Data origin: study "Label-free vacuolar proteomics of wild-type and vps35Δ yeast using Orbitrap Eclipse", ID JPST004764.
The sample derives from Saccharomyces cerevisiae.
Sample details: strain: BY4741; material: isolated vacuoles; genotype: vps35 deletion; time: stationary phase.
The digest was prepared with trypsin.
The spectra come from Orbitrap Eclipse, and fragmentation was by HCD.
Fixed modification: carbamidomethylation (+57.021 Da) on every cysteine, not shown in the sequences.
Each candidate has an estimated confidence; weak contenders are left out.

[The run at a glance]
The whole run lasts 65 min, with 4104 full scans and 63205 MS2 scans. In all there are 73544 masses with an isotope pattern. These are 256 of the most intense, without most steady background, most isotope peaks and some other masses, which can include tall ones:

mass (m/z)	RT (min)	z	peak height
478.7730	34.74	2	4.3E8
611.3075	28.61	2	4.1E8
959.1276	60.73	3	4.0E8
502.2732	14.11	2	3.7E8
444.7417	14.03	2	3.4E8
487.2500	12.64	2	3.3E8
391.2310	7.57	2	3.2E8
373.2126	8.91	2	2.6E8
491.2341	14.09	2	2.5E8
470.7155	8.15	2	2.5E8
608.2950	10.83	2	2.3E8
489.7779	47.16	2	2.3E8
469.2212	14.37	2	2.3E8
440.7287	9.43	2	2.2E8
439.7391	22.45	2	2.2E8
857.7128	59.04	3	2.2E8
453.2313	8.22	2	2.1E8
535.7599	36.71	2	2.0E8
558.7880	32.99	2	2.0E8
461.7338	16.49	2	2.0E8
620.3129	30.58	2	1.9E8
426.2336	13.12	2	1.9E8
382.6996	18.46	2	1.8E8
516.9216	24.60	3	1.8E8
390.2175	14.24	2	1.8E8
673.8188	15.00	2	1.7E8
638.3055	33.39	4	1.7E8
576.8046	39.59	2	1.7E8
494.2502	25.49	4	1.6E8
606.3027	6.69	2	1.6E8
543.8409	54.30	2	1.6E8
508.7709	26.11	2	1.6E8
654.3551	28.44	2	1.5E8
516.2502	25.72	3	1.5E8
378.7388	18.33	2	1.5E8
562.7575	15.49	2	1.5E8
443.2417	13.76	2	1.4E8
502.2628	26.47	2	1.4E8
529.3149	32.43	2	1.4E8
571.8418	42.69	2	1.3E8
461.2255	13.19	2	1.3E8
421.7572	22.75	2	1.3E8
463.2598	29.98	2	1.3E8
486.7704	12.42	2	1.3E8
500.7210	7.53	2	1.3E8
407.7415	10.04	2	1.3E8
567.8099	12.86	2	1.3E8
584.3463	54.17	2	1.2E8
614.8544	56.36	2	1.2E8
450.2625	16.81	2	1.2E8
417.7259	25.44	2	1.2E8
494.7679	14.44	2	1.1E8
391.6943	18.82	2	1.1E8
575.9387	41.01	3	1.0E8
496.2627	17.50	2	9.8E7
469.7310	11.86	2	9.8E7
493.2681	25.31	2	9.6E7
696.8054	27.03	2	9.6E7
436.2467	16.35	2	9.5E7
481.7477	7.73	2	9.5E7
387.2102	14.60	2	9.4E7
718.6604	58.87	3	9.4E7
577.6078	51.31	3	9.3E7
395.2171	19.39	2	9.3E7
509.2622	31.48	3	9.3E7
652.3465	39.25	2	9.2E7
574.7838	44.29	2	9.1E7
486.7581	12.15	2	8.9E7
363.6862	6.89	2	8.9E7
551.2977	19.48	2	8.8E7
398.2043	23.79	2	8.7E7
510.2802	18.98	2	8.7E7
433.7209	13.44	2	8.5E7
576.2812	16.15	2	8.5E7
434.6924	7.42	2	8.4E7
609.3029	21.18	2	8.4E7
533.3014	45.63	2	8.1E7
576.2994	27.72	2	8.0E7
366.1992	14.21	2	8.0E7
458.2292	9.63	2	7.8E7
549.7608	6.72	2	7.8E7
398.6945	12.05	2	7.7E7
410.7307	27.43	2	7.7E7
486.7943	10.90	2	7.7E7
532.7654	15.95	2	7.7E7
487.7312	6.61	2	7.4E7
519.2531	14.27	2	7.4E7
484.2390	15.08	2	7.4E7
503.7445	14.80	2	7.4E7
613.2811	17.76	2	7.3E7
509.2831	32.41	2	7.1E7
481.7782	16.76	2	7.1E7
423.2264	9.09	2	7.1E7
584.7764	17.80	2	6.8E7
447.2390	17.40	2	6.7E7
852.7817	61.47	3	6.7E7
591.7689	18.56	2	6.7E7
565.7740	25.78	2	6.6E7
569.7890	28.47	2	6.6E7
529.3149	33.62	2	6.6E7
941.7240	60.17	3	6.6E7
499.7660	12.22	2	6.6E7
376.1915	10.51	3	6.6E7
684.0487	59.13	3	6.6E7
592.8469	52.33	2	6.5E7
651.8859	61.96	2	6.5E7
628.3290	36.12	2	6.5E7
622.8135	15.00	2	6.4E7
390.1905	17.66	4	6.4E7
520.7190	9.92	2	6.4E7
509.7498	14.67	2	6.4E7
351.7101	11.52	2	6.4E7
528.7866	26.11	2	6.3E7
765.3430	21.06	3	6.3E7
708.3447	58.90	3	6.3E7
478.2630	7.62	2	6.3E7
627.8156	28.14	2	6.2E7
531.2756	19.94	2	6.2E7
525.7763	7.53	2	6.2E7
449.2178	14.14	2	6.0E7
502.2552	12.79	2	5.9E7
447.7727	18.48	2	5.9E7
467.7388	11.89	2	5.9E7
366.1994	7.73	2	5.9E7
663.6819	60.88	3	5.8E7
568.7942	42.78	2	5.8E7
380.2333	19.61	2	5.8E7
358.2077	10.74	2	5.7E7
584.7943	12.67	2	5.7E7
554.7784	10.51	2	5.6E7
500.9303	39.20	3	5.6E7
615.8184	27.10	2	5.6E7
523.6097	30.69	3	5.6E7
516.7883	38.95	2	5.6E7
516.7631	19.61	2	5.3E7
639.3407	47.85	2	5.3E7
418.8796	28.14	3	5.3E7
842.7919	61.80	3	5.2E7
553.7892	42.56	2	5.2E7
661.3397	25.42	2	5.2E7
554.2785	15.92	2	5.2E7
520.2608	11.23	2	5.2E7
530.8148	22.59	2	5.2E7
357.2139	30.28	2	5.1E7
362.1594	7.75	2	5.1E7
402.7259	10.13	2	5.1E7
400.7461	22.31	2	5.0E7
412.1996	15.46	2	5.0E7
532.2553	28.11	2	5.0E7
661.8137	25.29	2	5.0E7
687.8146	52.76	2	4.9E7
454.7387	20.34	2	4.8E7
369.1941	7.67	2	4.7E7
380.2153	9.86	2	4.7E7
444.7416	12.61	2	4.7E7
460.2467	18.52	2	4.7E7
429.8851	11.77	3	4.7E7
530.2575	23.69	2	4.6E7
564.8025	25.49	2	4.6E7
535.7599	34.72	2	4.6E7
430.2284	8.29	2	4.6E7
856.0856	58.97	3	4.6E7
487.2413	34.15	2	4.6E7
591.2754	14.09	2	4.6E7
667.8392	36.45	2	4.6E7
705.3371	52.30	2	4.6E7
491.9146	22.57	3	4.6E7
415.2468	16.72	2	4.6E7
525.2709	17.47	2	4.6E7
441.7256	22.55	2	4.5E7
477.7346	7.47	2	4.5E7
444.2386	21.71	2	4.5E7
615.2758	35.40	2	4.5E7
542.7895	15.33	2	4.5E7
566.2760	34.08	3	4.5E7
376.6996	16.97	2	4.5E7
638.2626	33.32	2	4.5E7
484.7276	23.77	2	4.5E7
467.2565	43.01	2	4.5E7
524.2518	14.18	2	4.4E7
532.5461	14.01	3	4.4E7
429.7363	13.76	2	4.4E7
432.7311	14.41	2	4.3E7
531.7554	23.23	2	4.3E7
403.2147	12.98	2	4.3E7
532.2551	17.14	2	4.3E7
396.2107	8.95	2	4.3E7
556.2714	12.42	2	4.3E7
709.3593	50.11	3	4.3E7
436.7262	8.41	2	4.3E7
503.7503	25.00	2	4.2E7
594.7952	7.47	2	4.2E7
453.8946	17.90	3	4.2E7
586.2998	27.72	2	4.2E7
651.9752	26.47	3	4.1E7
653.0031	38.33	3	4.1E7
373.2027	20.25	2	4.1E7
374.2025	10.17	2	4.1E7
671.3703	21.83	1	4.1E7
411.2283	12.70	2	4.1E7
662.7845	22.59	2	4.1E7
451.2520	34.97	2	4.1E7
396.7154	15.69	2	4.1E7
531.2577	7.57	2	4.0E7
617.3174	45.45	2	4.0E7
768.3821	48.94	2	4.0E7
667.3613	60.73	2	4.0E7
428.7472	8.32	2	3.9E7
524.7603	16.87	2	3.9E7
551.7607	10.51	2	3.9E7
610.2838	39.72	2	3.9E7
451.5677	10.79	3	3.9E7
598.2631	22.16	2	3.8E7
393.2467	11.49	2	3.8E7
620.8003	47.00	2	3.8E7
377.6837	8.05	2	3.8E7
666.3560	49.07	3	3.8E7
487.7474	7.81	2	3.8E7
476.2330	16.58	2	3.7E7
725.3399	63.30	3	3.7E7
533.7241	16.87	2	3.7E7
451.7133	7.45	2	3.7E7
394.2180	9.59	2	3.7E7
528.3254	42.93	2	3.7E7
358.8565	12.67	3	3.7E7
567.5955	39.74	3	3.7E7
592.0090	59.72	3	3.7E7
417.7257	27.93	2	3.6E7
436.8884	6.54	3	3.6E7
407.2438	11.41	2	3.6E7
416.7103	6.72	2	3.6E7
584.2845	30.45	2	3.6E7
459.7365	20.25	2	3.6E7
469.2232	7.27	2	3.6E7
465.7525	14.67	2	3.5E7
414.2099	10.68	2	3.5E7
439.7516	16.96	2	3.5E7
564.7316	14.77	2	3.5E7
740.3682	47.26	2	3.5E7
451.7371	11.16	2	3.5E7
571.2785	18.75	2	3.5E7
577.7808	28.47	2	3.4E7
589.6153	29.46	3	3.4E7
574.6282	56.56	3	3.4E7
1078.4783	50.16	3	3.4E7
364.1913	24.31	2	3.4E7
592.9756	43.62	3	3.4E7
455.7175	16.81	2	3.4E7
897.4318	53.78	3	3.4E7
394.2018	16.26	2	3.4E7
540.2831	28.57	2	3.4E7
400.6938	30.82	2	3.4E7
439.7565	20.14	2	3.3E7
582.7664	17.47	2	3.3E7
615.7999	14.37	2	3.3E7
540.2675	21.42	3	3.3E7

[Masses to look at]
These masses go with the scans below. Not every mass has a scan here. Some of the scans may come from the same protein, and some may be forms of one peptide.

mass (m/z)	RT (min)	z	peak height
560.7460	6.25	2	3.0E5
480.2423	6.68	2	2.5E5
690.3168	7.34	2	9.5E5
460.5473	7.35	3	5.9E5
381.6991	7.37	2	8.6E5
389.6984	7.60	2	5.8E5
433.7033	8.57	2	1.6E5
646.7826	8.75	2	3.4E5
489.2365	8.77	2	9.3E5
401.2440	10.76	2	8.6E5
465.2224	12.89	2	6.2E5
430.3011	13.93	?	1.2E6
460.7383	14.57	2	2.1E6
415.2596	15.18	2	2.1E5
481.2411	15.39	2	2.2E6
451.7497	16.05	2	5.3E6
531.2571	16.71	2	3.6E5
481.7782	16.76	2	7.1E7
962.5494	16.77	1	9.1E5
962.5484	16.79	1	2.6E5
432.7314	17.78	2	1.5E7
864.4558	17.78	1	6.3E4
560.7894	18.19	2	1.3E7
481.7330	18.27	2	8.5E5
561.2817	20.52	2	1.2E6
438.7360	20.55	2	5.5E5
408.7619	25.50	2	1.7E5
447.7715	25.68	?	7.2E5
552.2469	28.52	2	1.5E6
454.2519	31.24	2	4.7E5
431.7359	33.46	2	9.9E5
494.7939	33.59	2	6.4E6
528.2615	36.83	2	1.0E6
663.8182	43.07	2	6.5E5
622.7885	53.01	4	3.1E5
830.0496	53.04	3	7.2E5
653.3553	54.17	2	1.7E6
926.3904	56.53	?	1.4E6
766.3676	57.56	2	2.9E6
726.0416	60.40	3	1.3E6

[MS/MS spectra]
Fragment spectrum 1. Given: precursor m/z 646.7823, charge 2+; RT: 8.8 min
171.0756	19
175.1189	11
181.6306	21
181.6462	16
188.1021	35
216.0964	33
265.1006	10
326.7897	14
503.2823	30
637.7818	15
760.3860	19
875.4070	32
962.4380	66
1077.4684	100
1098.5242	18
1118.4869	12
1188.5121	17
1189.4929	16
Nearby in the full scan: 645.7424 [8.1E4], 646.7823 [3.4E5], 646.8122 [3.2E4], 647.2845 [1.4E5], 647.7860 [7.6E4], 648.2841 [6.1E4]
Call: NTDSDQEDQIK
Estimated probability: 0.99
Assignments:
188.1021 → a2
216.0964 → b2
503.2823 → y4
637.7818 → precursor-H2O 2+
760.3860 → y6
875.4070 → y7
962.4380 → y8
1077.4684 → y9

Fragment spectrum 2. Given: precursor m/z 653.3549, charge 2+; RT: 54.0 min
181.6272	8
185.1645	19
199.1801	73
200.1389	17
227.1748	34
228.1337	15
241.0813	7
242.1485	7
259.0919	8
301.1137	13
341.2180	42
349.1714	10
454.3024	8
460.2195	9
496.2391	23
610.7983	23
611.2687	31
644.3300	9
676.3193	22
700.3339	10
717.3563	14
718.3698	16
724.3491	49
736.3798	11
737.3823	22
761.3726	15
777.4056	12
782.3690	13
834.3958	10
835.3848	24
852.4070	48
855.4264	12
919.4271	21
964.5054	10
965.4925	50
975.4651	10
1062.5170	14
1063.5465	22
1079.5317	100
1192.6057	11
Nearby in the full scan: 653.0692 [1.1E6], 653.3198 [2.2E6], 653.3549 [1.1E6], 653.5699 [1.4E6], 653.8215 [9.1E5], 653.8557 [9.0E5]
Call: LLNLQIDFSDK
Estimated probability: 0.99
Assignments:
199.1801 → a2
200.1389 → internal LN-CO
227.1748 → b2
228.1337 → internal LN
242.1485 → internal LQ
341.2180 → b3
349.1714 → y3
454.3024 → b4
496.2391 → y4
611.2687 → y5
724.3491 → y6
834.3958 → y7-H2O
835.3848 → y7-NH3
852.4070 → y7
965.4925 → y8
1062.5170 → y9-NH3
1079.5317 → y9

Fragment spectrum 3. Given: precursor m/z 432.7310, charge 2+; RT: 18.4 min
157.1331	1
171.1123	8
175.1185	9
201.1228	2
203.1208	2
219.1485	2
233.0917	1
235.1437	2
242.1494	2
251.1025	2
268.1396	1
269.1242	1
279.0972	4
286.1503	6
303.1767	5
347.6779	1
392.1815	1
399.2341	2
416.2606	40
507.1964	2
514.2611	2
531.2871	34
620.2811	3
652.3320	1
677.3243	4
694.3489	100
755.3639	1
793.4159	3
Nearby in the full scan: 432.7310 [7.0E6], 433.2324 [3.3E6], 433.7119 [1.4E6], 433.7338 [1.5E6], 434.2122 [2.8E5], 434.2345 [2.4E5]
Call: AVYDIQR
Estimated probability: 0.99
Assignments:
171.1123 → b2
175.1185 → y1
242.1494 → internal IQ
251.1025 → internal YD-CO
279.0972 → internal YD
286.1503 → y2-NH3
303.1767 → y2
347.6779 → y5 2+
392.1815 → internal YDI
399.2341 → y3-NH3
416.2606 → y3
514.2611 → y4-NH3
531.2871 → y4
677.3243 → y5-NH3
694.3489 → y5
793.4159 → y6

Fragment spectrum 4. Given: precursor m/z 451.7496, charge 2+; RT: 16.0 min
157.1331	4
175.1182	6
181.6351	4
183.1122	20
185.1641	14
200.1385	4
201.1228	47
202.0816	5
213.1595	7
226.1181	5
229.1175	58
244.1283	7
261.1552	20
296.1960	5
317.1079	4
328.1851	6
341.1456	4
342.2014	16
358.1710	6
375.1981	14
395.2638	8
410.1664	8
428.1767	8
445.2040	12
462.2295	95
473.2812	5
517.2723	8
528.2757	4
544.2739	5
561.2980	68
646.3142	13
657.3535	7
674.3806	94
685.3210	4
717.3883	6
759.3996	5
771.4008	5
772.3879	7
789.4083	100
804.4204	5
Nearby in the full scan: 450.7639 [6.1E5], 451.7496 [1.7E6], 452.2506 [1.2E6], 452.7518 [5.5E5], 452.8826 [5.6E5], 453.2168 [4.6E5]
Call: IDLVSNNK
Estimated probability: 0.99
Assignments:
185.1641 → internal LV-CO
201.1228 → a2
202.0816 → internal SN
213.1595 → internal LV
229.1175 → b2
244.1283 → y2-NH3
261.1552 → y2
328.1851 → internal DLV
342.2014 → b3
358.1710 → y3-NH3
375.1981 → y3
445.2040 → y4-NH3
462.2295 → y4
544.2739 → y5-NH3
561.2980 → y5
657.3535 → y6-NH3
674.3806 → y6
771.4008 → y7-H2O
772.3879 → y7-NH3
789.4083 → y7

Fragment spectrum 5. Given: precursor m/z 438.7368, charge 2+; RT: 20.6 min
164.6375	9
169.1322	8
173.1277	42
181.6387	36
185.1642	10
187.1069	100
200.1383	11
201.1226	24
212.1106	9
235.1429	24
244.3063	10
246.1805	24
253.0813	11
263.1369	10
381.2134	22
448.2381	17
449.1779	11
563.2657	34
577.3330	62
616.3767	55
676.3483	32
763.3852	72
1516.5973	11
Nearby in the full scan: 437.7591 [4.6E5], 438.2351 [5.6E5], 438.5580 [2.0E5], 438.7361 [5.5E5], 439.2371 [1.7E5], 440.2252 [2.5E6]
Call: LSLDSDVK
Estimated probability: 0.99
Assignments:
173.1277 → a2
201.1226 → b2
246.1805 → y2
448.2381 → y4
563.2657 → y5
676.3483 → y6
763.3852 → y7

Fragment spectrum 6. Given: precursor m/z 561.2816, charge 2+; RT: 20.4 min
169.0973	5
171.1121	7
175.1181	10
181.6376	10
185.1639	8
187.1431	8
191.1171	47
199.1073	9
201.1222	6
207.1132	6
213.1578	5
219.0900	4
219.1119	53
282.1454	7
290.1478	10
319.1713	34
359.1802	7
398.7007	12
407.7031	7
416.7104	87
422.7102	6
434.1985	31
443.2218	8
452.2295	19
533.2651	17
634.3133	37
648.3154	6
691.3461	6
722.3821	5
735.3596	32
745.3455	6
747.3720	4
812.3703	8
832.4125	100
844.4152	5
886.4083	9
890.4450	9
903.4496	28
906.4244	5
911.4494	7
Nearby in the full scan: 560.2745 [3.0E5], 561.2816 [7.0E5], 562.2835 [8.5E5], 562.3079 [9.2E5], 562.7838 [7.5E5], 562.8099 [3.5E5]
Call: AFAPTTVN(+0.98)SGR
Estimated probability: 0.99
Assignments:
169.0973 → internal AP
171.1121 → internal PT-CO
175.1181 → y1
191.1171 → a2
199.1073 → internal PT
201.1222 → internal TV
219.1119 → b2
290.1478 → b3
319.1713 → y3
359.1802 → y7-H2O 2+
407.7031 → y8-H2O 2+
416.7104 → y8 2+
434.1985 → y4
443.2218 → y9-H2O 2+
452.2295 → y9 2+
533.2651 → y5
634.3133 → y6
735.3596 → y7
832.4125 → y8
903.4496 → y9

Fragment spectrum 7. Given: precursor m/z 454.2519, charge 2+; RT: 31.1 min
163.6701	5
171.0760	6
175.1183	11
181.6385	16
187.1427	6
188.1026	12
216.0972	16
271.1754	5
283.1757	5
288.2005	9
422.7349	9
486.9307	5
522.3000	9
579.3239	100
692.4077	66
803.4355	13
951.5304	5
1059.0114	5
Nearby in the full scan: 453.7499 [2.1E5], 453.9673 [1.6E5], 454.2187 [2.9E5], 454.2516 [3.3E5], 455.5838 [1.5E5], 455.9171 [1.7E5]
Call: NTLGSFIR
Estimated probability: 0.99
Assignments:
175.1183 → y1
188.1026 → a2
216.0972 → b2
271.1754 → y2-NH3
288.2005 → y2
522.3000 → y4
579.3239 → y5
692.4077 → y6

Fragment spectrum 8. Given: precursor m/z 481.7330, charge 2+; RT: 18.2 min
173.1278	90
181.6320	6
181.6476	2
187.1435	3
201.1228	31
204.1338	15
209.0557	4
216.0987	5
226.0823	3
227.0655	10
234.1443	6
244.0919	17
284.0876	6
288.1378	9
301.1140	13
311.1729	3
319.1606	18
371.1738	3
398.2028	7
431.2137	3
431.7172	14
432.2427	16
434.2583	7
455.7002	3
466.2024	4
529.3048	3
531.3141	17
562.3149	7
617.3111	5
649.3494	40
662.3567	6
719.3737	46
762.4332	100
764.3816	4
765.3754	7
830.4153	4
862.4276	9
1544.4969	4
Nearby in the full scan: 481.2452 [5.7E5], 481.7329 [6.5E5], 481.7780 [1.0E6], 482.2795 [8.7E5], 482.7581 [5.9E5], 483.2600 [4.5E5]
Call: DQGMVIN(+0.98)GK
Estimated probability: 0.99
Assignments:
204.1338 → y2
216.0987 → a2
226.0823 → b2-H2O
227.0655 → b2-NH3
244.0919 → b2
284.0876 → b3-NH3
288.1378 → internal GMV
301.1140 → b3
319.1606 → y3
432.2427 → y4
531.3141 → y5
662.3567 → y6
719.3737 → y7

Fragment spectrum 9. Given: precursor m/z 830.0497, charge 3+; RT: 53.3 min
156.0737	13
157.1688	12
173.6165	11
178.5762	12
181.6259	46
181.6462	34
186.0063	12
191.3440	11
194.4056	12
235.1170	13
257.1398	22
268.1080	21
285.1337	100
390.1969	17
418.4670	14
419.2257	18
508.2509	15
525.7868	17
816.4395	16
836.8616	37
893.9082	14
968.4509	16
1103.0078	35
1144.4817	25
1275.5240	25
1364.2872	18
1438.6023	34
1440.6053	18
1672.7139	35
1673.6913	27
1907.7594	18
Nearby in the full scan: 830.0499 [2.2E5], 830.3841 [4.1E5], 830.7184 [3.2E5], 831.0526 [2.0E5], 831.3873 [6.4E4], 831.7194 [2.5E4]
Call: FHSLFALPHYMSFQNDYNEK
Estimated probability: 0.90
Assignments:
235.1170 → internal PH
257.1398 → a2
285.1337 → b2
390.1969 → y3
525.7868 → b9 2+
816.4395 → b7
836.8616 → y13 2+
968.4509 → b16 2+
1144.4817 → y9
1275.5240 → y10
1438.6023 → y11
1672.7139 → y13

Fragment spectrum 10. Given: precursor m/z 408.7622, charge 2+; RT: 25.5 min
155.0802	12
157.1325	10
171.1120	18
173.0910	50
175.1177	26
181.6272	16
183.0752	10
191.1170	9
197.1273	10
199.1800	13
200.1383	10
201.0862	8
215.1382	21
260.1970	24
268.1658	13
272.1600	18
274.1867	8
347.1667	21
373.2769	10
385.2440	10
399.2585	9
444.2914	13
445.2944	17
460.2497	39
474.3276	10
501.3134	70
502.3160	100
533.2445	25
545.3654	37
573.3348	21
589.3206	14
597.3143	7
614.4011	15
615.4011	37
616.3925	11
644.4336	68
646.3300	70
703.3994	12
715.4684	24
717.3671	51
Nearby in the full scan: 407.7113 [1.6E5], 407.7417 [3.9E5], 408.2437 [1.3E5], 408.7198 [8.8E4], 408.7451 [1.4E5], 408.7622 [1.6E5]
Call: TAVATLLK
Estimated probability: 0.99
Assignments:
155.0802 → b2-H2O
173.0910 → b2
260.1970 → y2
272.1600 → b3
373.2769 → y3
385.2440 → internal VATL
399.2585 → internal ATLL
474.3276 → y4
545.3654 → y5
644.4336 → y6
715.4684 → y7

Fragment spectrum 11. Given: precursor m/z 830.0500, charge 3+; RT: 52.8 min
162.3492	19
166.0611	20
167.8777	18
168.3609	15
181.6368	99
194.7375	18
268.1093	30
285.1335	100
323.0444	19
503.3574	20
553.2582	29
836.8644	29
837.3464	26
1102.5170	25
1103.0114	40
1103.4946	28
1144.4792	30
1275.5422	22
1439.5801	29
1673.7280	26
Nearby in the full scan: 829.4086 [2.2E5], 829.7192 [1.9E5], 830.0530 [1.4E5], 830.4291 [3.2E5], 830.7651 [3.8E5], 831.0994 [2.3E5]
The same precursor as scan 9 and at about the same time. Recurring here: that scan's b2, y9, y10 and y13 2+.
Call: FHSLFALPHYMSFQNDYNEK
Estimated probability: 0.90
Assignments:
285.1335 → b2
553.2582 → y4
836.8644 → y13 2+
1102.5170 → y18 2+
1103.0114 → y18 2+ 13C
1144.4792 → y9
1275.5422 → y10

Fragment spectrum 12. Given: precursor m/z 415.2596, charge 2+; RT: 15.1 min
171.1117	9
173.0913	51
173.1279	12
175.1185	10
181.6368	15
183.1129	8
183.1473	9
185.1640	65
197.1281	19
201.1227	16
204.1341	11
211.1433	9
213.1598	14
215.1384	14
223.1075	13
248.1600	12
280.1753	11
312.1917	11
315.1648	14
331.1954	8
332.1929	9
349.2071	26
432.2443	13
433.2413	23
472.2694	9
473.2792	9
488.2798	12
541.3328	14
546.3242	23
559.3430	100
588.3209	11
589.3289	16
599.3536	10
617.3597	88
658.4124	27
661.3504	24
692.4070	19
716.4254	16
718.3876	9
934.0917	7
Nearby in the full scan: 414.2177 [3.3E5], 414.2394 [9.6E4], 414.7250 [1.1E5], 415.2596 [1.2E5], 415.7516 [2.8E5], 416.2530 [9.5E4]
Call: IVALTNAK
Estimated probability: 0.99
Assignments:
185.1640 → a2
201.1227 → y2-NH3
213.1598 → b2
315.1648 → y3-NH3
332.1929 → y3
433.2413 → y4
546.3242 → y5
599.3536 → y6-H2O
617.3597 → y6
716.4254 → y7

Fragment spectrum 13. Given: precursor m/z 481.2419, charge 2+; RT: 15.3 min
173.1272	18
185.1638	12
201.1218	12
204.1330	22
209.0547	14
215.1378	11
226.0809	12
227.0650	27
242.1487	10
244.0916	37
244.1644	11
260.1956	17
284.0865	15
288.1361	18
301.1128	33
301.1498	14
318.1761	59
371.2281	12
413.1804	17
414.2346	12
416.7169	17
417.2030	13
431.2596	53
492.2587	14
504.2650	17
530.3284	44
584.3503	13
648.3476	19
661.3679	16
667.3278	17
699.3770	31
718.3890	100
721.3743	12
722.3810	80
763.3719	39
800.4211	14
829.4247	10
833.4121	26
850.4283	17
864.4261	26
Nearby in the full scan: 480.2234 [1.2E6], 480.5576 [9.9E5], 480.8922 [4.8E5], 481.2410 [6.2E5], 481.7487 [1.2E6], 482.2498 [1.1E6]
Compared with scan 8, the neutral mass is about 0.98 Da lighter. Recurring here: that scan's b2, b3 and y2. Moved by the same mass: that scan's y3 to 318.1761, y4 to 431.2596, y5 to 530.3284, y6 to 661.3679, y7 to 718.3890.
Call: DQGMVINGK
Estimated probability: 0.99
Assignments:
204.1330 → y2
226.0809 → b2-H2O
227.0650 → b2-NH3
244.0916 → b2
284.0865 → b3-NH3
288.1361 → internal GMV
301.1128 → b3
301.1498 → y3-NH3
318.1761 → y3
414.2346 → y4-NH3
431.2596 → y4
530.3284 → y5
661.3679 → y6
718.3890 → y7
829.4247 → y8-NH3

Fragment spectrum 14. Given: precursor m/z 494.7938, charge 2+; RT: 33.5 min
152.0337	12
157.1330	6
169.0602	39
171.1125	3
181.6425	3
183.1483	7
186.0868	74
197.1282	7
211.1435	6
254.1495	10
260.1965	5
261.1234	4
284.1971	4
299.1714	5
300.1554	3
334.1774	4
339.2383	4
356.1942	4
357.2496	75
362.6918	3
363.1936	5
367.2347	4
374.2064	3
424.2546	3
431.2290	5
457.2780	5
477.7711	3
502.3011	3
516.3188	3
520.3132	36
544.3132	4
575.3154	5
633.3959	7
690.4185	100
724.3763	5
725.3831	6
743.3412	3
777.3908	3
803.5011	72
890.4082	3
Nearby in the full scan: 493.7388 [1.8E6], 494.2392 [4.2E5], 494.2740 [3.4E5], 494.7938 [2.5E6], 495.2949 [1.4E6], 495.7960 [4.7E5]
Call: GQIGIYPIK
Estimated probability: 0.99
Assignments:
169.0602 → b2-NH3
171.1125 → internal IG
183.1483 → internal PI-CO
186.0868 → b2
211.1435 → internal PI
260.1965 → y2
261.1234 → internal YP
284.1971 → internal IGI
299.1714 → b3
334.1774 → internal GIY
339.2383 → y3-H2O
356.1942 → b4
357.2496 → y3
374.2064 → internal IYP
431.2290 → internal GIYP
502.3011 → y4-H2O
520.3132 → y4
633.3959 → y5
690.4185 → y6
803.5011 → y7

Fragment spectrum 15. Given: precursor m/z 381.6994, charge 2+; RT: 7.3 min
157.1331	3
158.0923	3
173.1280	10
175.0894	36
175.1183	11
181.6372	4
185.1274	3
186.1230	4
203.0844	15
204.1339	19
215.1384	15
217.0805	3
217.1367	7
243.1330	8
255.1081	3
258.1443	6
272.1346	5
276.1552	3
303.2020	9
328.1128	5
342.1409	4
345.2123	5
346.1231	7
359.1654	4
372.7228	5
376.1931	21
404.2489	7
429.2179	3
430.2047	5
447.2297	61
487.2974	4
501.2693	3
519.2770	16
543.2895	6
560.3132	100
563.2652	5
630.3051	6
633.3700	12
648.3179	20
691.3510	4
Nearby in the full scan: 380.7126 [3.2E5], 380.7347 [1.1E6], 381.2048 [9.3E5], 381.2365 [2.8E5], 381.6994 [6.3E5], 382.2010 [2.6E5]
Call: AMLASNR
Estimated probability: 0.99
Assignments:
157.1331 → internal LA-CO
158.0923 → y1-NH3
175.0894 → a2
175.1183 → y1
185.1274 → internal LA
203.0844 → b2
272.1346 → y2-NH3
359.1654 → y3-NH3
376.1931 → y3
429.2179 → y4-H2O
430.2047 → y4-NH3
447.2297 → y4
543.2895 → y5-NH3
560.3132 → y5
691.3510 → y6

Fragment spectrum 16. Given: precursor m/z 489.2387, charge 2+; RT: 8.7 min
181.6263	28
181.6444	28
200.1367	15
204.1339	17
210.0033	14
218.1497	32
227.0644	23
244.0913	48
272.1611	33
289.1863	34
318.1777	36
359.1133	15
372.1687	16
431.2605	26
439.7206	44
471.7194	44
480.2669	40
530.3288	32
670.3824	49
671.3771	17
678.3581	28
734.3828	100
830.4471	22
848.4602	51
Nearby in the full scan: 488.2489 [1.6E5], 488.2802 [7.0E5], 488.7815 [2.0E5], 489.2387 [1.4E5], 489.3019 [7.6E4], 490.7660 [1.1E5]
Relative to scan 13, the neutral mass is about 15.99 Da heavier. Recurring here: scan 13's b2, y2, y3, y4 and y5. Shifted by that mass: scan 13's y7 to 734.3828.
Call: DQGM(+15.99)VINGK
Estimated probability: 0.99
Assignments:
204.1339 → y2
227.0644 → b2-NH3
244.0913 → b2
318.1777 → y3
431.2605 → y4
530.3288 → y5
670.3824 → y7-CH4SO
734.3828 → y7

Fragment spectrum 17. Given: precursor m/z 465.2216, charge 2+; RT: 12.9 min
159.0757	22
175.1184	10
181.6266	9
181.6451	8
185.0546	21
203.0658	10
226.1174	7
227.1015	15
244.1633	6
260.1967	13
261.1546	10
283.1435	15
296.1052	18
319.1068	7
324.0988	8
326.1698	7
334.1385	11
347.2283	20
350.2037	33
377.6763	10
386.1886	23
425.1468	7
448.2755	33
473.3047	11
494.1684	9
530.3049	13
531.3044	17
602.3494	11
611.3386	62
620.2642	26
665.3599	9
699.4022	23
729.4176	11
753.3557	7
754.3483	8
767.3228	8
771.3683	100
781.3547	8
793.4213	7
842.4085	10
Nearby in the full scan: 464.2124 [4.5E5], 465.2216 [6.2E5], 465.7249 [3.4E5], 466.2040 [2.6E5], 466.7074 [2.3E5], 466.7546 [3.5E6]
Call: SACYTSLK
Estimated probability: 0.99
Assignments:
159.0757 → b2
260.1967 → y2
296.1052 → internal CY-CO
319.1068 → b3
324.0988 → internal CY
347.2283 → y3
377.6763 → y6-NH3 2+
386.1886 → y6 2+
425.1468 → internal CYT
448.2755 → y4
611.3386 → y5
753.3557 → y6-H2O
754.3483 → y6-NH3
771.3683 → y6
842.4085 → y7

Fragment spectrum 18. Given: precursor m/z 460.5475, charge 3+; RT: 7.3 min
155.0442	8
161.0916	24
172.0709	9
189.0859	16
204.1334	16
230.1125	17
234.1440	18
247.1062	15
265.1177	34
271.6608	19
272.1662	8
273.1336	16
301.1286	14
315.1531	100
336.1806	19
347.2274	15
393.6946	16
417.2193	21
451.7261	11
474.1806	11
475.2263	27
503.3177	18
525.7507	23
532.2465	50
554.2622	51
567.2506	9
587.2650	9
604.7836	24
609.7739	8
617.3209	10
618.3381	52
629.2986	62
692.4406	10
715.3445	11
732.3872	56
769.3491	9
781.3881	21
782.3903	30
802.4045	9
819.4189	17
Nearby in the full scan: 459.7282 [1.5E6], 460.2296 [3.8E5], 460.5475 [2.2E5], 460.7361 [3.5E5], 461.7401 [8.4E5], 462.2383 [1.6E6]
Call: GNTGTYDENRPR
Estimated probability: 0.99
Assignments:
155.0442 → b2-NH3
172.0709 → b2
271.6608 → y4 2+
336.1806 → y5 2+
393.6946 → y6 2+
475.2263 → y7 2+
525.7507 → y8 2+
554.2622 → y9 2+
604.7836 → y10 2+
769.3491 → y6-NH3

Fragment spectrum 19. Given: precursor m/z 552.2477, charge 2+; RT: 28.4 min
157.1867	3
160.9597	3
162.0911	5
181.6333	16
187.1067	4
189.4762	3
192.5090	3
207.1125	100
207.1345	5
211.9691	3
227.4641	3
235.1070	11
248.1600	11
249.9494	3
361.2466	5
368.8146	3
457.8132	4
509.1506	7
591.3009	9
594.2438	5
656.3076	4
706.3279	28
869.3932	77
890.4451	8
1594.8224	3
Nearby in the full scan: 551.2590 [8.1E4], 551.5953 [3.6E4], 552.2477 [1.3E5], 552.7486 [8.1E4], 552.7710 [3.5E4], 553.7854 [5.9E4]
Call: SFYDDDITK
Estimated probability: 0.99
Assignments:
207.1125 → a2
235.1070 → b2
248.1600 → y2
361.2466 → y3
509.1506 → internal YDDD
591.3009 → y5
706.3279 → y6
869.3932 → y7

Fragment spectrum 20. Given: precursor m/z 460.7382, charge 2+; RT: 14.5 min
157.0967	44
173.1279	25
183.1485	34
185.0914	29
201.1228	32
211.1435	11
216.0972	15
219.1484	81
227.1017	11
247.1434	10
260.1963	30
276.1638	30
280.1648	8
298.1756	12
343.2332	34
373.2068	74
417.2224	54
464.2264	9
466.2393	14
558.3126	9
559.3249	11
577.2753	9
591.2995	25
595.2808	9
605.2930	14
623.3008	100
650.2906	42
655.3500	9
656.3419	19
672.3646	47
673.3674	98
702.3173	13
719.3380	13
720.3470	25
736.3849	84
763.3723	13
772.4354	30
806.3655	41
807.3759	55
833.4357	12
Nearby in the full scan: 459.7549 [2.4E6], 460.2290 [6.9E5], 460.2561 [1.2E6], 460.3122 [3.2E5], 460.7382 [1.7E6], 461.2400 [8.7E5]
Call: LSESLDTR
Estimated probability: 0.70
Assignments:
173.1279 → a2
201.1228 → b2
276.1638 → y2
591.2995 → y5
720.3470 → y6
807.3759 → y7

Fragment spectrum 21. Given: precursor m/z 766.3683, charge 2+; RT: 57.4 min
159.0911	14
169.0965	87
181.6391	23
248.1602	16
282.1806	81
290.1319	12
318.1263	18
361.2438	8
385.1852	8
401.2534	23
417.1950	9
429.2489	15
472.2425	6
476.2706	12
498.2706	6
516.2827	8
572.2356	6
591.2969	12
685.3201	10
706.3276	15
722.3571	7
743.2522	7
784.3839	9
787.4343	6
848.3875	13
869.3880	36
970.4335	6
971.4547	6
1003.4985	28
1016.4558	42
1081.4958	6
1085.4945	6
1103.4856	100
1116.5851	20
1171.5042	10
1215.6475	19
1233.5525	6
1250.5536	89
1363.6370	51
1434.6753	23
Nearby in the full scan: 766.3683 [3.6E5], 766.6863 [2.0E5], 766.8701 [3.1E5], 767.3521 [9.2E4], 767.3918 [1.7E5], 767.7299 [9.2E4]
Relative to scan 19, this peptide measures about 428.24 Da heavier. Shared peaks include scan 19's y2, y3, y5, y6 and y7.
Call: PALFSFYDDDITK
Estimated probability: 0.99
Assignments:
169.0965 → b2
248.1602 → y2
282.1806 → b3
361.2438 → y3
401.2534 → a4
429.2489 → b4
476.2706 → y4
498.2706 → b5-H2O
516.2827 → b5
591.2969 → y5
706.3276 → y6
869.3880 → y7
1016.4558 → y8
1103.4856 → y9
1250.5536 → y10
1363.6370 → y11
1434.6753 → y12

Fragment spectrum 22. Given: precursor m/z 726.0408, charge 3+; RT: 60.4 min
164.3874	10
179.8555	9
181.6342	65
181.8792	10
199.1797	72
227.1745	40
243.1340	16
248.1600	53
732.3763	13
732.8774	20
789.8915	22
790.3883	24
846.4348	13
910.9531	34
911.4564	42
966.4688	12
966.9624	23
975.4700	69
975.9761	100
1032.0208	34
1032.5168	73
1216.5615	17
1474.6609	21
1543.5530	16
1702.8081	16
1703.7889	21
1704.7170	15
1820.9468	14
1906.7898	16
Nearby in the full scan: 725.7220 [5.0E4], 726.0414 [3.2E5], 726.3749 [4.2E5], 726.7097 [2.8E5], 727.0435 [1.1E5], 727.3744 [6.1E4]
Call: ILEELDFVRNELNDIDTK
Estimated probability: 0.90
Assignments:
199.1797 → a2
227.1745 → b2
243.1340 → internal LE
248.1600 → y2
732.3763 → y12 2+
732.8774 → y12 2+ 13C
789.8915 → y13 2+
790.3883 → y13 2+ 13C
846.4348 → y14 2+
910.9531 → y15 2+
911.4564 → y15 2+ 13C
966.4688 → y16-H2O 2+
966.9624 → y16-NH3 2+
975.4700 → y16 2+
975.9761 → y16 2+ 13C
1032.0208 → y17 2+
1032.5168 → y17 2+ 13C

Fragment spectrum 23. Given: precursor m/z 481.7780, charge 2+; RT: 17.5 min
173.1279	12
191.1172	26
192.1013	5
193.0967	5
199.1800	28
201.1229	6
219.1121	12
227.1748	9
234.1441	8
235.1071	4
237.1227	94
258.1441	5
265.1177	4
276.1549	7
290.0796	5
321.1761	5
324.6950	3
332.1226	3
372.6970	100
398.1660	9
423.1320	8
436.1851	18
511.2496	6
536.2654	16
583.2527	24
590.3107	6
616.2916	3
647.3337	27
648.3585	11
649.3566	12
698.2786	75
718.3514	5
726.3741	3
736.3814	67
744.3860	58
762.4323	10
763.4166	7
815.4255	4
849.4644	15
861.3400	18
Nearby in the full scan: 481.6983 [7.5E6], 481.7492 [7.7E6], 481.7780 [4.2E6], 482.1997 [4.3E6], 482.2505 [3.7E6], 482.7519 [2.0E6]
Call: ILSISQSSK
Estimated probability: 0.99
Assignments:
199.1800 → a2
227.1748 → b2
234.1441 → y2
321.1761 → y3
536.2654 → y5
736.3814 → y7
849.4644 → y8
Probable second peptide in the scan: FAPGNELSK, 2+, precursor 481.75. Ions: b2 219.1121, y5 590.3107, y6 647.3337, y7 744.3860, y8 815.4255

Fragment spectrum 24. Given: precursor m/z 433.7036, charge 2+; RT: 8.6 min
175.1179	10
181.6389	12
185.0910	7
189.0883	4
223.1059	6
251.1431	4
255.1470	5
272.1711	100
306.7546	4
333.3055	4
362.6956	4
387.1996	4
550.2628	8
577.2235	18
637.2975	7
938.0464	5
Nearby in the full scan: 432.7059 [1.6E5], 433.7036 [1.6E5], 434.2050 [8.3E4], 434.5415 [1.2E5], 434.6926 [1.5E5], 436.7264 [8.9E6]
Call: QTSYDPR
Estimated probability: 0.99
Assignments:
175.1179 → y1
189.0883 → internal TS
255.1470 → y2-NH3
272.1711 → y2
387.1996 → y3
550.2628 → y4
577.2235 → b5-H2O
637.2975 → y5

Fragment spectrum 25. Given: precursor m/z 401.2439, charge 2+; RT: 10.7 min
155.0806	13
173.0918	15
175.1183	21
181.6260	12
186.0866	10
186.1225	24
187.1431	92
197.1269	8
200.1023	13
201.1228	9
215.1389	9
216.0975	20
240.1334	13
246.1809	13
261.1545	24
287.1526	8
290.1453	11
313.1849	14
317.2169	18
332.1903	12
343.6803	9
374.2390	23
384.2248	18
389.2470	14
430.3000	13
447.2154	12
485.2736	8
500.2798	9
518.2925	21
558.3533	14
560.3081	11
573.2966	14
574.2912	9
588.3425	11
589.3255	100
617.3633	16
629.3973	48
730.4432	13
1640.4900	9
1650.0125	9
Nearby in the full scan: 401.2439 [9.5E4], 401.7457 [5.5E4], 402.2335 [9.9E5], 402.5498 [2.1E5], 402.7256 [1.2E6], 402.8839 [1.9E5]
Call: ATAQIAVK
Estimated probability: 0.99
Assignments:
155.0806 → b2-H2O
173.0918 → b2
246.1809 → y2
313.1849 → internal AQI
317.2169 → y3
384.2248 → internal AQIA
430.3000 → y4
485.2736 → b5
558.3533 → y5
629.3973 → y6
730.4432 → y7

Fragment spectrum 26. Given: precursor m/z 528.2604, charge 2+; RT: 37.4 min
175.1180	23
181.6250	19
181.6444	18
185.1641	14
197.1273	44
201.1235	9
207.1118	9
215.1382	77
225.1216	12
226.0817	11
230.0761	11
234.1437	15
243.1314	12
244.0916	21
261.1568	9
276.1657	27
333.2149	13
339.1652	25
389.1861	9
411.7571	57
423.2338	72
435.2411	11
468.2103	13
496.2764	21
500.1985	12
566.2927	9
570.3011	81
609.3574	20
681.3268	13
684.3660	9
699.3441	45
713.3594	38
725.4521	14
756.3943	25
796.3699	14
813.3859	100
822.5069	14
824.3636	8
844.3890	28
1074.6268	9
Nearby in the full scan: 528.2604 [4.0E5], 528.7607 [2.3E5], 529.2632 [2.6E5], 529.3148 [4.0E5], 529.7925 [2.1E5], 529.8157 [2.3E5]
Call: ELNEFFTR
Estimated probability: 0.99
Assignments:
175.1180 → y1
215.1382 → a2
225.1216 → b2-H2O
226.0817 → internal NE-H2O
243.1314 → b2
244.0916 → internal NE
276.1657 → y2
339.1652 → b3-H2O
423.2338 → y3
468.2103 → b4-H2O
570.3011 → y4
681.3268 → y5-H2O
699.3441 → y5
813.3859 → y6

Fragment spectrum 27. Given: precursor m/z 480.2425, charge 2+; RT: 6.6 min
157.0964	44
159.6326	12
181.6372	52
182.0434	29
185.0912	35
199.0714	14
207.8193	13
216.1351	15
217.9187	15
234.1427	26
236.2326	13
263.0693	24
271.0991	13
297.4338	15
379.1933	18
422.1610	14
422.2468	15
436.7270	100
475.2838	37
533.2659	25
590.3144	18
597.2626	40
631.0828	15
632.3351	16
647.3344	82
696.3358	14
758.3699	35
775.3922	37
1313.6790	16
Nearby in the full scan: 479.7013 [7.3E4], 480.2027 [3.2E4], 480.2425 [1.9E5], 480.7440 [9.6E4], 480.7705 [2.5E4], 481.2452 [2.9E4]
Call: SPQGN(+0.98)GALSK
Estimated probability: 0.99
Assignments:
157.0964 → a2
185.0912 → b2
216.1351 → y2-H2O
234.1427 → y2
379.1933 → y8-H2O 2+
436.7270 → y9 2+
475.2838 → y5
590.3144 → y6
647.3344 → y7
758.3699 → y8-NH3
775.3922 → y8

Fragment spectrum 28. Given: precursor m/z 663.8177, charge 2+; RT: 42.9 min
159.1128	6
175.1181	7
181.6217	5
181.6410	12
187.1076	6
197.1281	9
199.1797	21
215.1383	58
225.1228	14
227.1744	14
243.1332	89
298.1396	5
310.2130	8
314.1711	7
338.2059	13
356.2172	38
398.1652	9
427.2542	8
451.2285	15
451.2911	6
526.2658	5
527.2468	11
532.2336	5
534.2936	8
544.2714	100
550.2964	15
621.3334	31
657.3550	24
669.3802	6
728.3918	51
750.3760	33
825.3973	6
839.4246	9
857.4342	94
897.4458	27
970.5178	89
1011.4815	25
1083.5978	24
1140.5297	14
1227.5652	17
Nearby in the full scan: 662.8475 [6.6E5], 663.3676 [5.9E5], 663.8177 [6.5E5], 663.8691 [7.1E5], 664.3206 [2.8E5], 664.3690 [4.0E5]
Call: VSENFEAVFER
Estimated probability: 0.99
Assignments:
159.1128 → a2
175.1181 → y1
187.1076 → b2
298.1396 → b3-H2O
451.2285 → y3
550.2964 → y4
621.3334 → y5
750.3760 → y6
897.4458 → y7
1011.4815 → y8
1140.5297 → y9
1227.5652 → y10
Probable second peptide in the scan: ELIIEALPNGEK, 2+, precursor 663.37. Ions: b2 243.1332, b3 356.2172, y5 544.2714, y6 657.3550, b6 669.3802, y7 728.3918, y8 857.4342, y9 970.5178, y10 1083.5978

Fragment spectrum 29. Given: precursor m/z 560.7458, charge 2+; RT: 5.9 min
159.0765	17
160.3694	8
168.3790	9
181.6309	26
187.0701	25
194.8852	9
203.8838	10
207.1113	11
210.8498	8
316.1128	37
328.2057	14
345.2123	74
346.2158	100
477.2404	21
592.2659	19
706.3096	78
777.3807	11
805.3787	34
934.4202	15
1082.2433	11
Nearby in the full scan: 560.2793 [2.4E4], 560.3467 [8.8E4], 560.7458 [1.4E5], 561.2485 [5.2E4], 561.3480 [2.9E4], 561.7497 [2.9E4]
Call: DAEVNN(+0.98)GSSAR
Estimated probability: 0.99
Assignments:
159.0765 → a2
187.0701 → b2
316.1128 → b3
477.2404 → y5
592.2659 → y6
706.3096 → y7
805.3787 → y8
934.4202 → y9

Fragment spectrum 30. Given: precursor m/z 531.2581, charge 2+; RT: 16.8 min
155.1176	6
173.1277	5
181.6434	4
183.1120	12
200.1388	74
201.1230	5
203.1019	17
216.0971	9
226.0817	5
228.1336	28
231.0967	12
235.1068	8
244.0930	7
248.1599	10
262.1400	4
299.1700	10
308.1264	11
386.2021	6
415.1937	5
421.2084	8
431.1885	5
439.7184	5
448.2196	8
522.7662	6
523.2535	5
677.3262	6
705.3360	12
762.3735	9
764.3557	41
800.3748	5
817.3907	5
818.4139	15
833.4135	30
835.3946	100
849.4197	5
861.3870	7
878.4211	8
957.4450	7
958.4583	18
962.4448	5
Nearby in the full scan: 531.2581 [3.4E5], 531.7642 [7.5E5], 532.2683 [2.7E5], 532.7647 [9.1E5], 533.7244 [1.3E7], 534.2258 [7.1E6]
Call: NELNDIDTK
Estimated probability: 0.90
Assignments:
216.0971 → a2
226.0817 → b2-H2O
244.0930 → b2
248.1599 → y2
705.3360 → y6
818.4139 → y7

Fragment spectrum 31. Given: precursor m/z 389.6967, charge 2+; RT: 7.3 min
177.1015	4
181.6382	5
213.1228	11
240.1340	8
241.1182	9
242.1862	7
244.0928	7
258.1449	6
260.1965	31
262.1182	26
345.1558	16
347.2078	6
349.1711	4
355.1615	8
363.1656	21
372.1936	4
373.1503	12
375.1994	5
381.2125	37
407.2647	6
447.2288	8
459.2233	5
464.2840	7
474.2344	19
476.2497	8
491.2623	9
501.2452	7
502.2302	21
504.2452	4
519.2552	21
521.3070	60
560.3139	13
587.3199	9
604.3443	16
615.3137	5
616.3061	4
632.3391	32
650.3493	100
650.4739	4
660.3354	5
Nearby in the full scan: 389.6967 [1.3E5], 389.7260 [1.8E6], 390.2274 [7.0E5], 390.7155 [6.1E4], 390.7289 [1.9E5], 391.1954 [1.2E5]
Call: AM(+15.99)LASNR
Estimated probability: 0.90
Assignments:
447.2288 → y4
560.3139 → y5
Probable second peptide in the scan: KEGGFLK, 2+, precursor 389.73. Ions: b2 258.1449, y2 260.1965, y3 407.2647, y4 464.2840, b5 519.2552, y5 521.3070, b6 632.3391, y6 650.3493

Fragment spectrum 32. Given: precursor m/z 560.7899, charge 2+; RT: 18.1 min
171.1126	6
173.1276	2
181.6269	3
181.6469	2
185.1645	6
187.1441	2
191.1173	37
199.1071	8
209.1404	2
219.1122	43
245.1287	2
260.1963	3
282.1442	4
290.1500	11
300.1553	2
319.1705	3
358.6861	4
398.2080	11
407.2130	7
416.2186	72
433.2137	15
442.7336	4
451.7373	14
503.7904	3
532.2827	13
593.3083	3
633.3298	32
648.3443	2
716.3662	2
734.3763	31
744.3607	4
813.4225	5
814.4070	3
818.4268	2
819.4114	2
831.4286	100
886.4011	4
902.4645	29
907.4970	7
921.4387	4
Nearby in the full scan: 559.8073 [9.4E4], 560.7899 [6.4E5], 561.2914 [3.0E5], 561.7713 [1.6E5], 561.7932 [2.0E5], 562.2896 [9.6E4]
Against scan 6, the neutral mass is about 0.98 Da lighter. Shared peaks include scan 6's b2, b3 and y3. Moved by the same mass: that scan's y4 to 433.2137, y5 to 532.2827, y6 to 633.3298, y7 to 734.3763, y8 to 831.4286.
Call: AFAPTTVNSGR
Estimated probability: 0.99
Assignments:
171.1126 → internal PT-CO
191.1173 → a2
199.1071 → internal PT
219.1122 → b2
282.1442 → internal PTT-H2O
290.1500 → b3
300.1553 → internal PTT
319.1705 → y3
358.6861 → y7-H2O 2+
407.2130 → y8-H2O 2+
416.2186 → y8 2+
433.2137 → y4
442.7336 → y9-H2O 2+
451.7373 → y9 2+
532.2827 → y5
633.3298 → y6
716.3662 → y7-H2O
734.3763 → y7
813.4225 → y8-H2O
814.4070 → y8-NH3
831.4286 → y8
902.4645 → y9

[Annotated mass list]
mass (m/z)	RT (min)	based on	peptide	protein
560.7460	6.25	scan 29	DAEVNN(+0.98)GSSAR	STI1
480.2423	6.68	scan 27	SPQGN(+0.98)GALSK	RTK1
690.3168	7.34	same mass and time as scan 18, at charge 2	GNTGTYDENRPR	TUL1
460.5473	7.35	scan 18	GNTGTYDENRPR	TUL1
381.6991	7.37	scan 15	AMLASNR	SEC61
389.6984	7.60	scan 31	AM(+15.99)LASNR	SEC61
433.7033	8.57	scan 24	QTSYDPR	RTK1
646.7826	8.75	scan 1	NTDSDQEDQIK	RTK1
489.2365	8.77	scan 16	DQGM(+15.99)VINGK	SEC61
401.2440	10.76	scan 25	ATAQIAVK	STI1
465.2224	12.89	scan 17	SACYTSLK	STI1
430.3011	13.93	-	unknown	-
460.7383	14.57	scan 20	LSESLDTR (uncertain)	SMC3, if the peptide is right
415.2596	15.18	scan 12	IVALTNAK	SMC3
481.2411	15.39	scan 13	DQGMVINGK	SEC61
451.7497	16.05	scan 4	IDLVSNNK	TUL1
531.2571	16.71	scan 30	NELNDIDTK	SMC3
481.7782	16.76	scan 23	ILSISQSSK	TUL1
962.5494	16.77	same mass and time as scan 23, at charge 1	ILSISQSSK	TUL1
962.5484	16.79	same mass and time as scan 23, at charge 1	ILSISQSSK	TUL1
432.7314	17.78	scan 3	AVYDIQR	TUL1
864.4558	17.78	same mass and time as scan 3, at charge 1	AVYDIQR	TUL1
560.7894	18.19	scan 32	AFAPTTVNSGR	SEC61
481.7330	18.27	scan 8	DQGMVIN(+0.98)GK	SEC61
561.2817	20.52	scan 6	AFAPTTVN(+0.98)SGR	SEC61
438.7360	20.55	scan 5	LSLDSDVK	SMC3
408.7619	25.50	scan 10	TAVATLLK	SMC3
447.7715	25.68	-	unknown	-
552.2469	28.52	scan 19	SFYDDDITK	NSG1
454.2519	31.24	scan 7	NTLGSFIR	NSG1
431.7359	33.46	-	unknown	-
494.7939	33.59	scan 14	GQIGIYPIK	SEC61
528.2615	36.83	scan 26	ELNEFFTR	RPS3
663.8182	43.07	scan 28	VSENFEAVFER	SMC3
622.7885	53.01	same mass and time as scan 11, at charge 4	FHSLFALPHYMSFQNDYNEK	TUL1
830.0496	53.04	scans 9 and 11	FHSLFALPHYMSFQNDYNEK	TUL1
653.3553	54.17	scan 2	LLNLQIDFSDK	TUL1
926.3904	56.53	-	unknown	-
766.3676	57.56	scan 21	PALFSFYDDDITK	NSG1
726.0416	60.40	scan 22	ILEELDFVRNELNDIDTK	SMC3

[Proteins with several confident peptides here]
- Scans 1, 24 and 27: 3 peptides of Probable serine/threonine-protein kinase RTK1 (RTK1, Q12100). These scans cover residues 57-67, 81-90 and 483-489 of its 620 residues.
- Scans 2, 3, 4, 9, 11, 18 and 23: 6 peptides of Transmembrane E3 ubiquitin-protein ligase 1 (TUL1, P36096). These scans cover residues 137-144, 224-234, 246-252, 255-283 and 503-514 of its 758 residues.
- Scans 5, 10, 12, 22, 28 and 30: 6 peptides of Structural maintenance of chromosomes protein 3 (SMC3, P47037). These scans cover residues 151-158, 596-603, 701-718, 1048-1058 and 1166-1173 of its 1230 residues. Scan 20 may belong here too.
- Scans 6, 8, 13, 14, 15, 16, 31 and 32: 4 peptides of Protein transport protein SEC61 (SEC61, P32915). These scans cover residues 68-74, 197-207, 276-284 and 397-405 of its 480 residues.
- Scans 7, 19 and 21: 3 peptides of Protein NSG1 (NSG1, P38837). These scans cover residues 49-61 and 192-199 of its 291 residues.
- Scans 17, 25 and 29: 3 peptides of Heat shock protein STI1 (STI1, P15705). These scans cover residues 47-54, 471-478 and 494-504 of its 589 residues.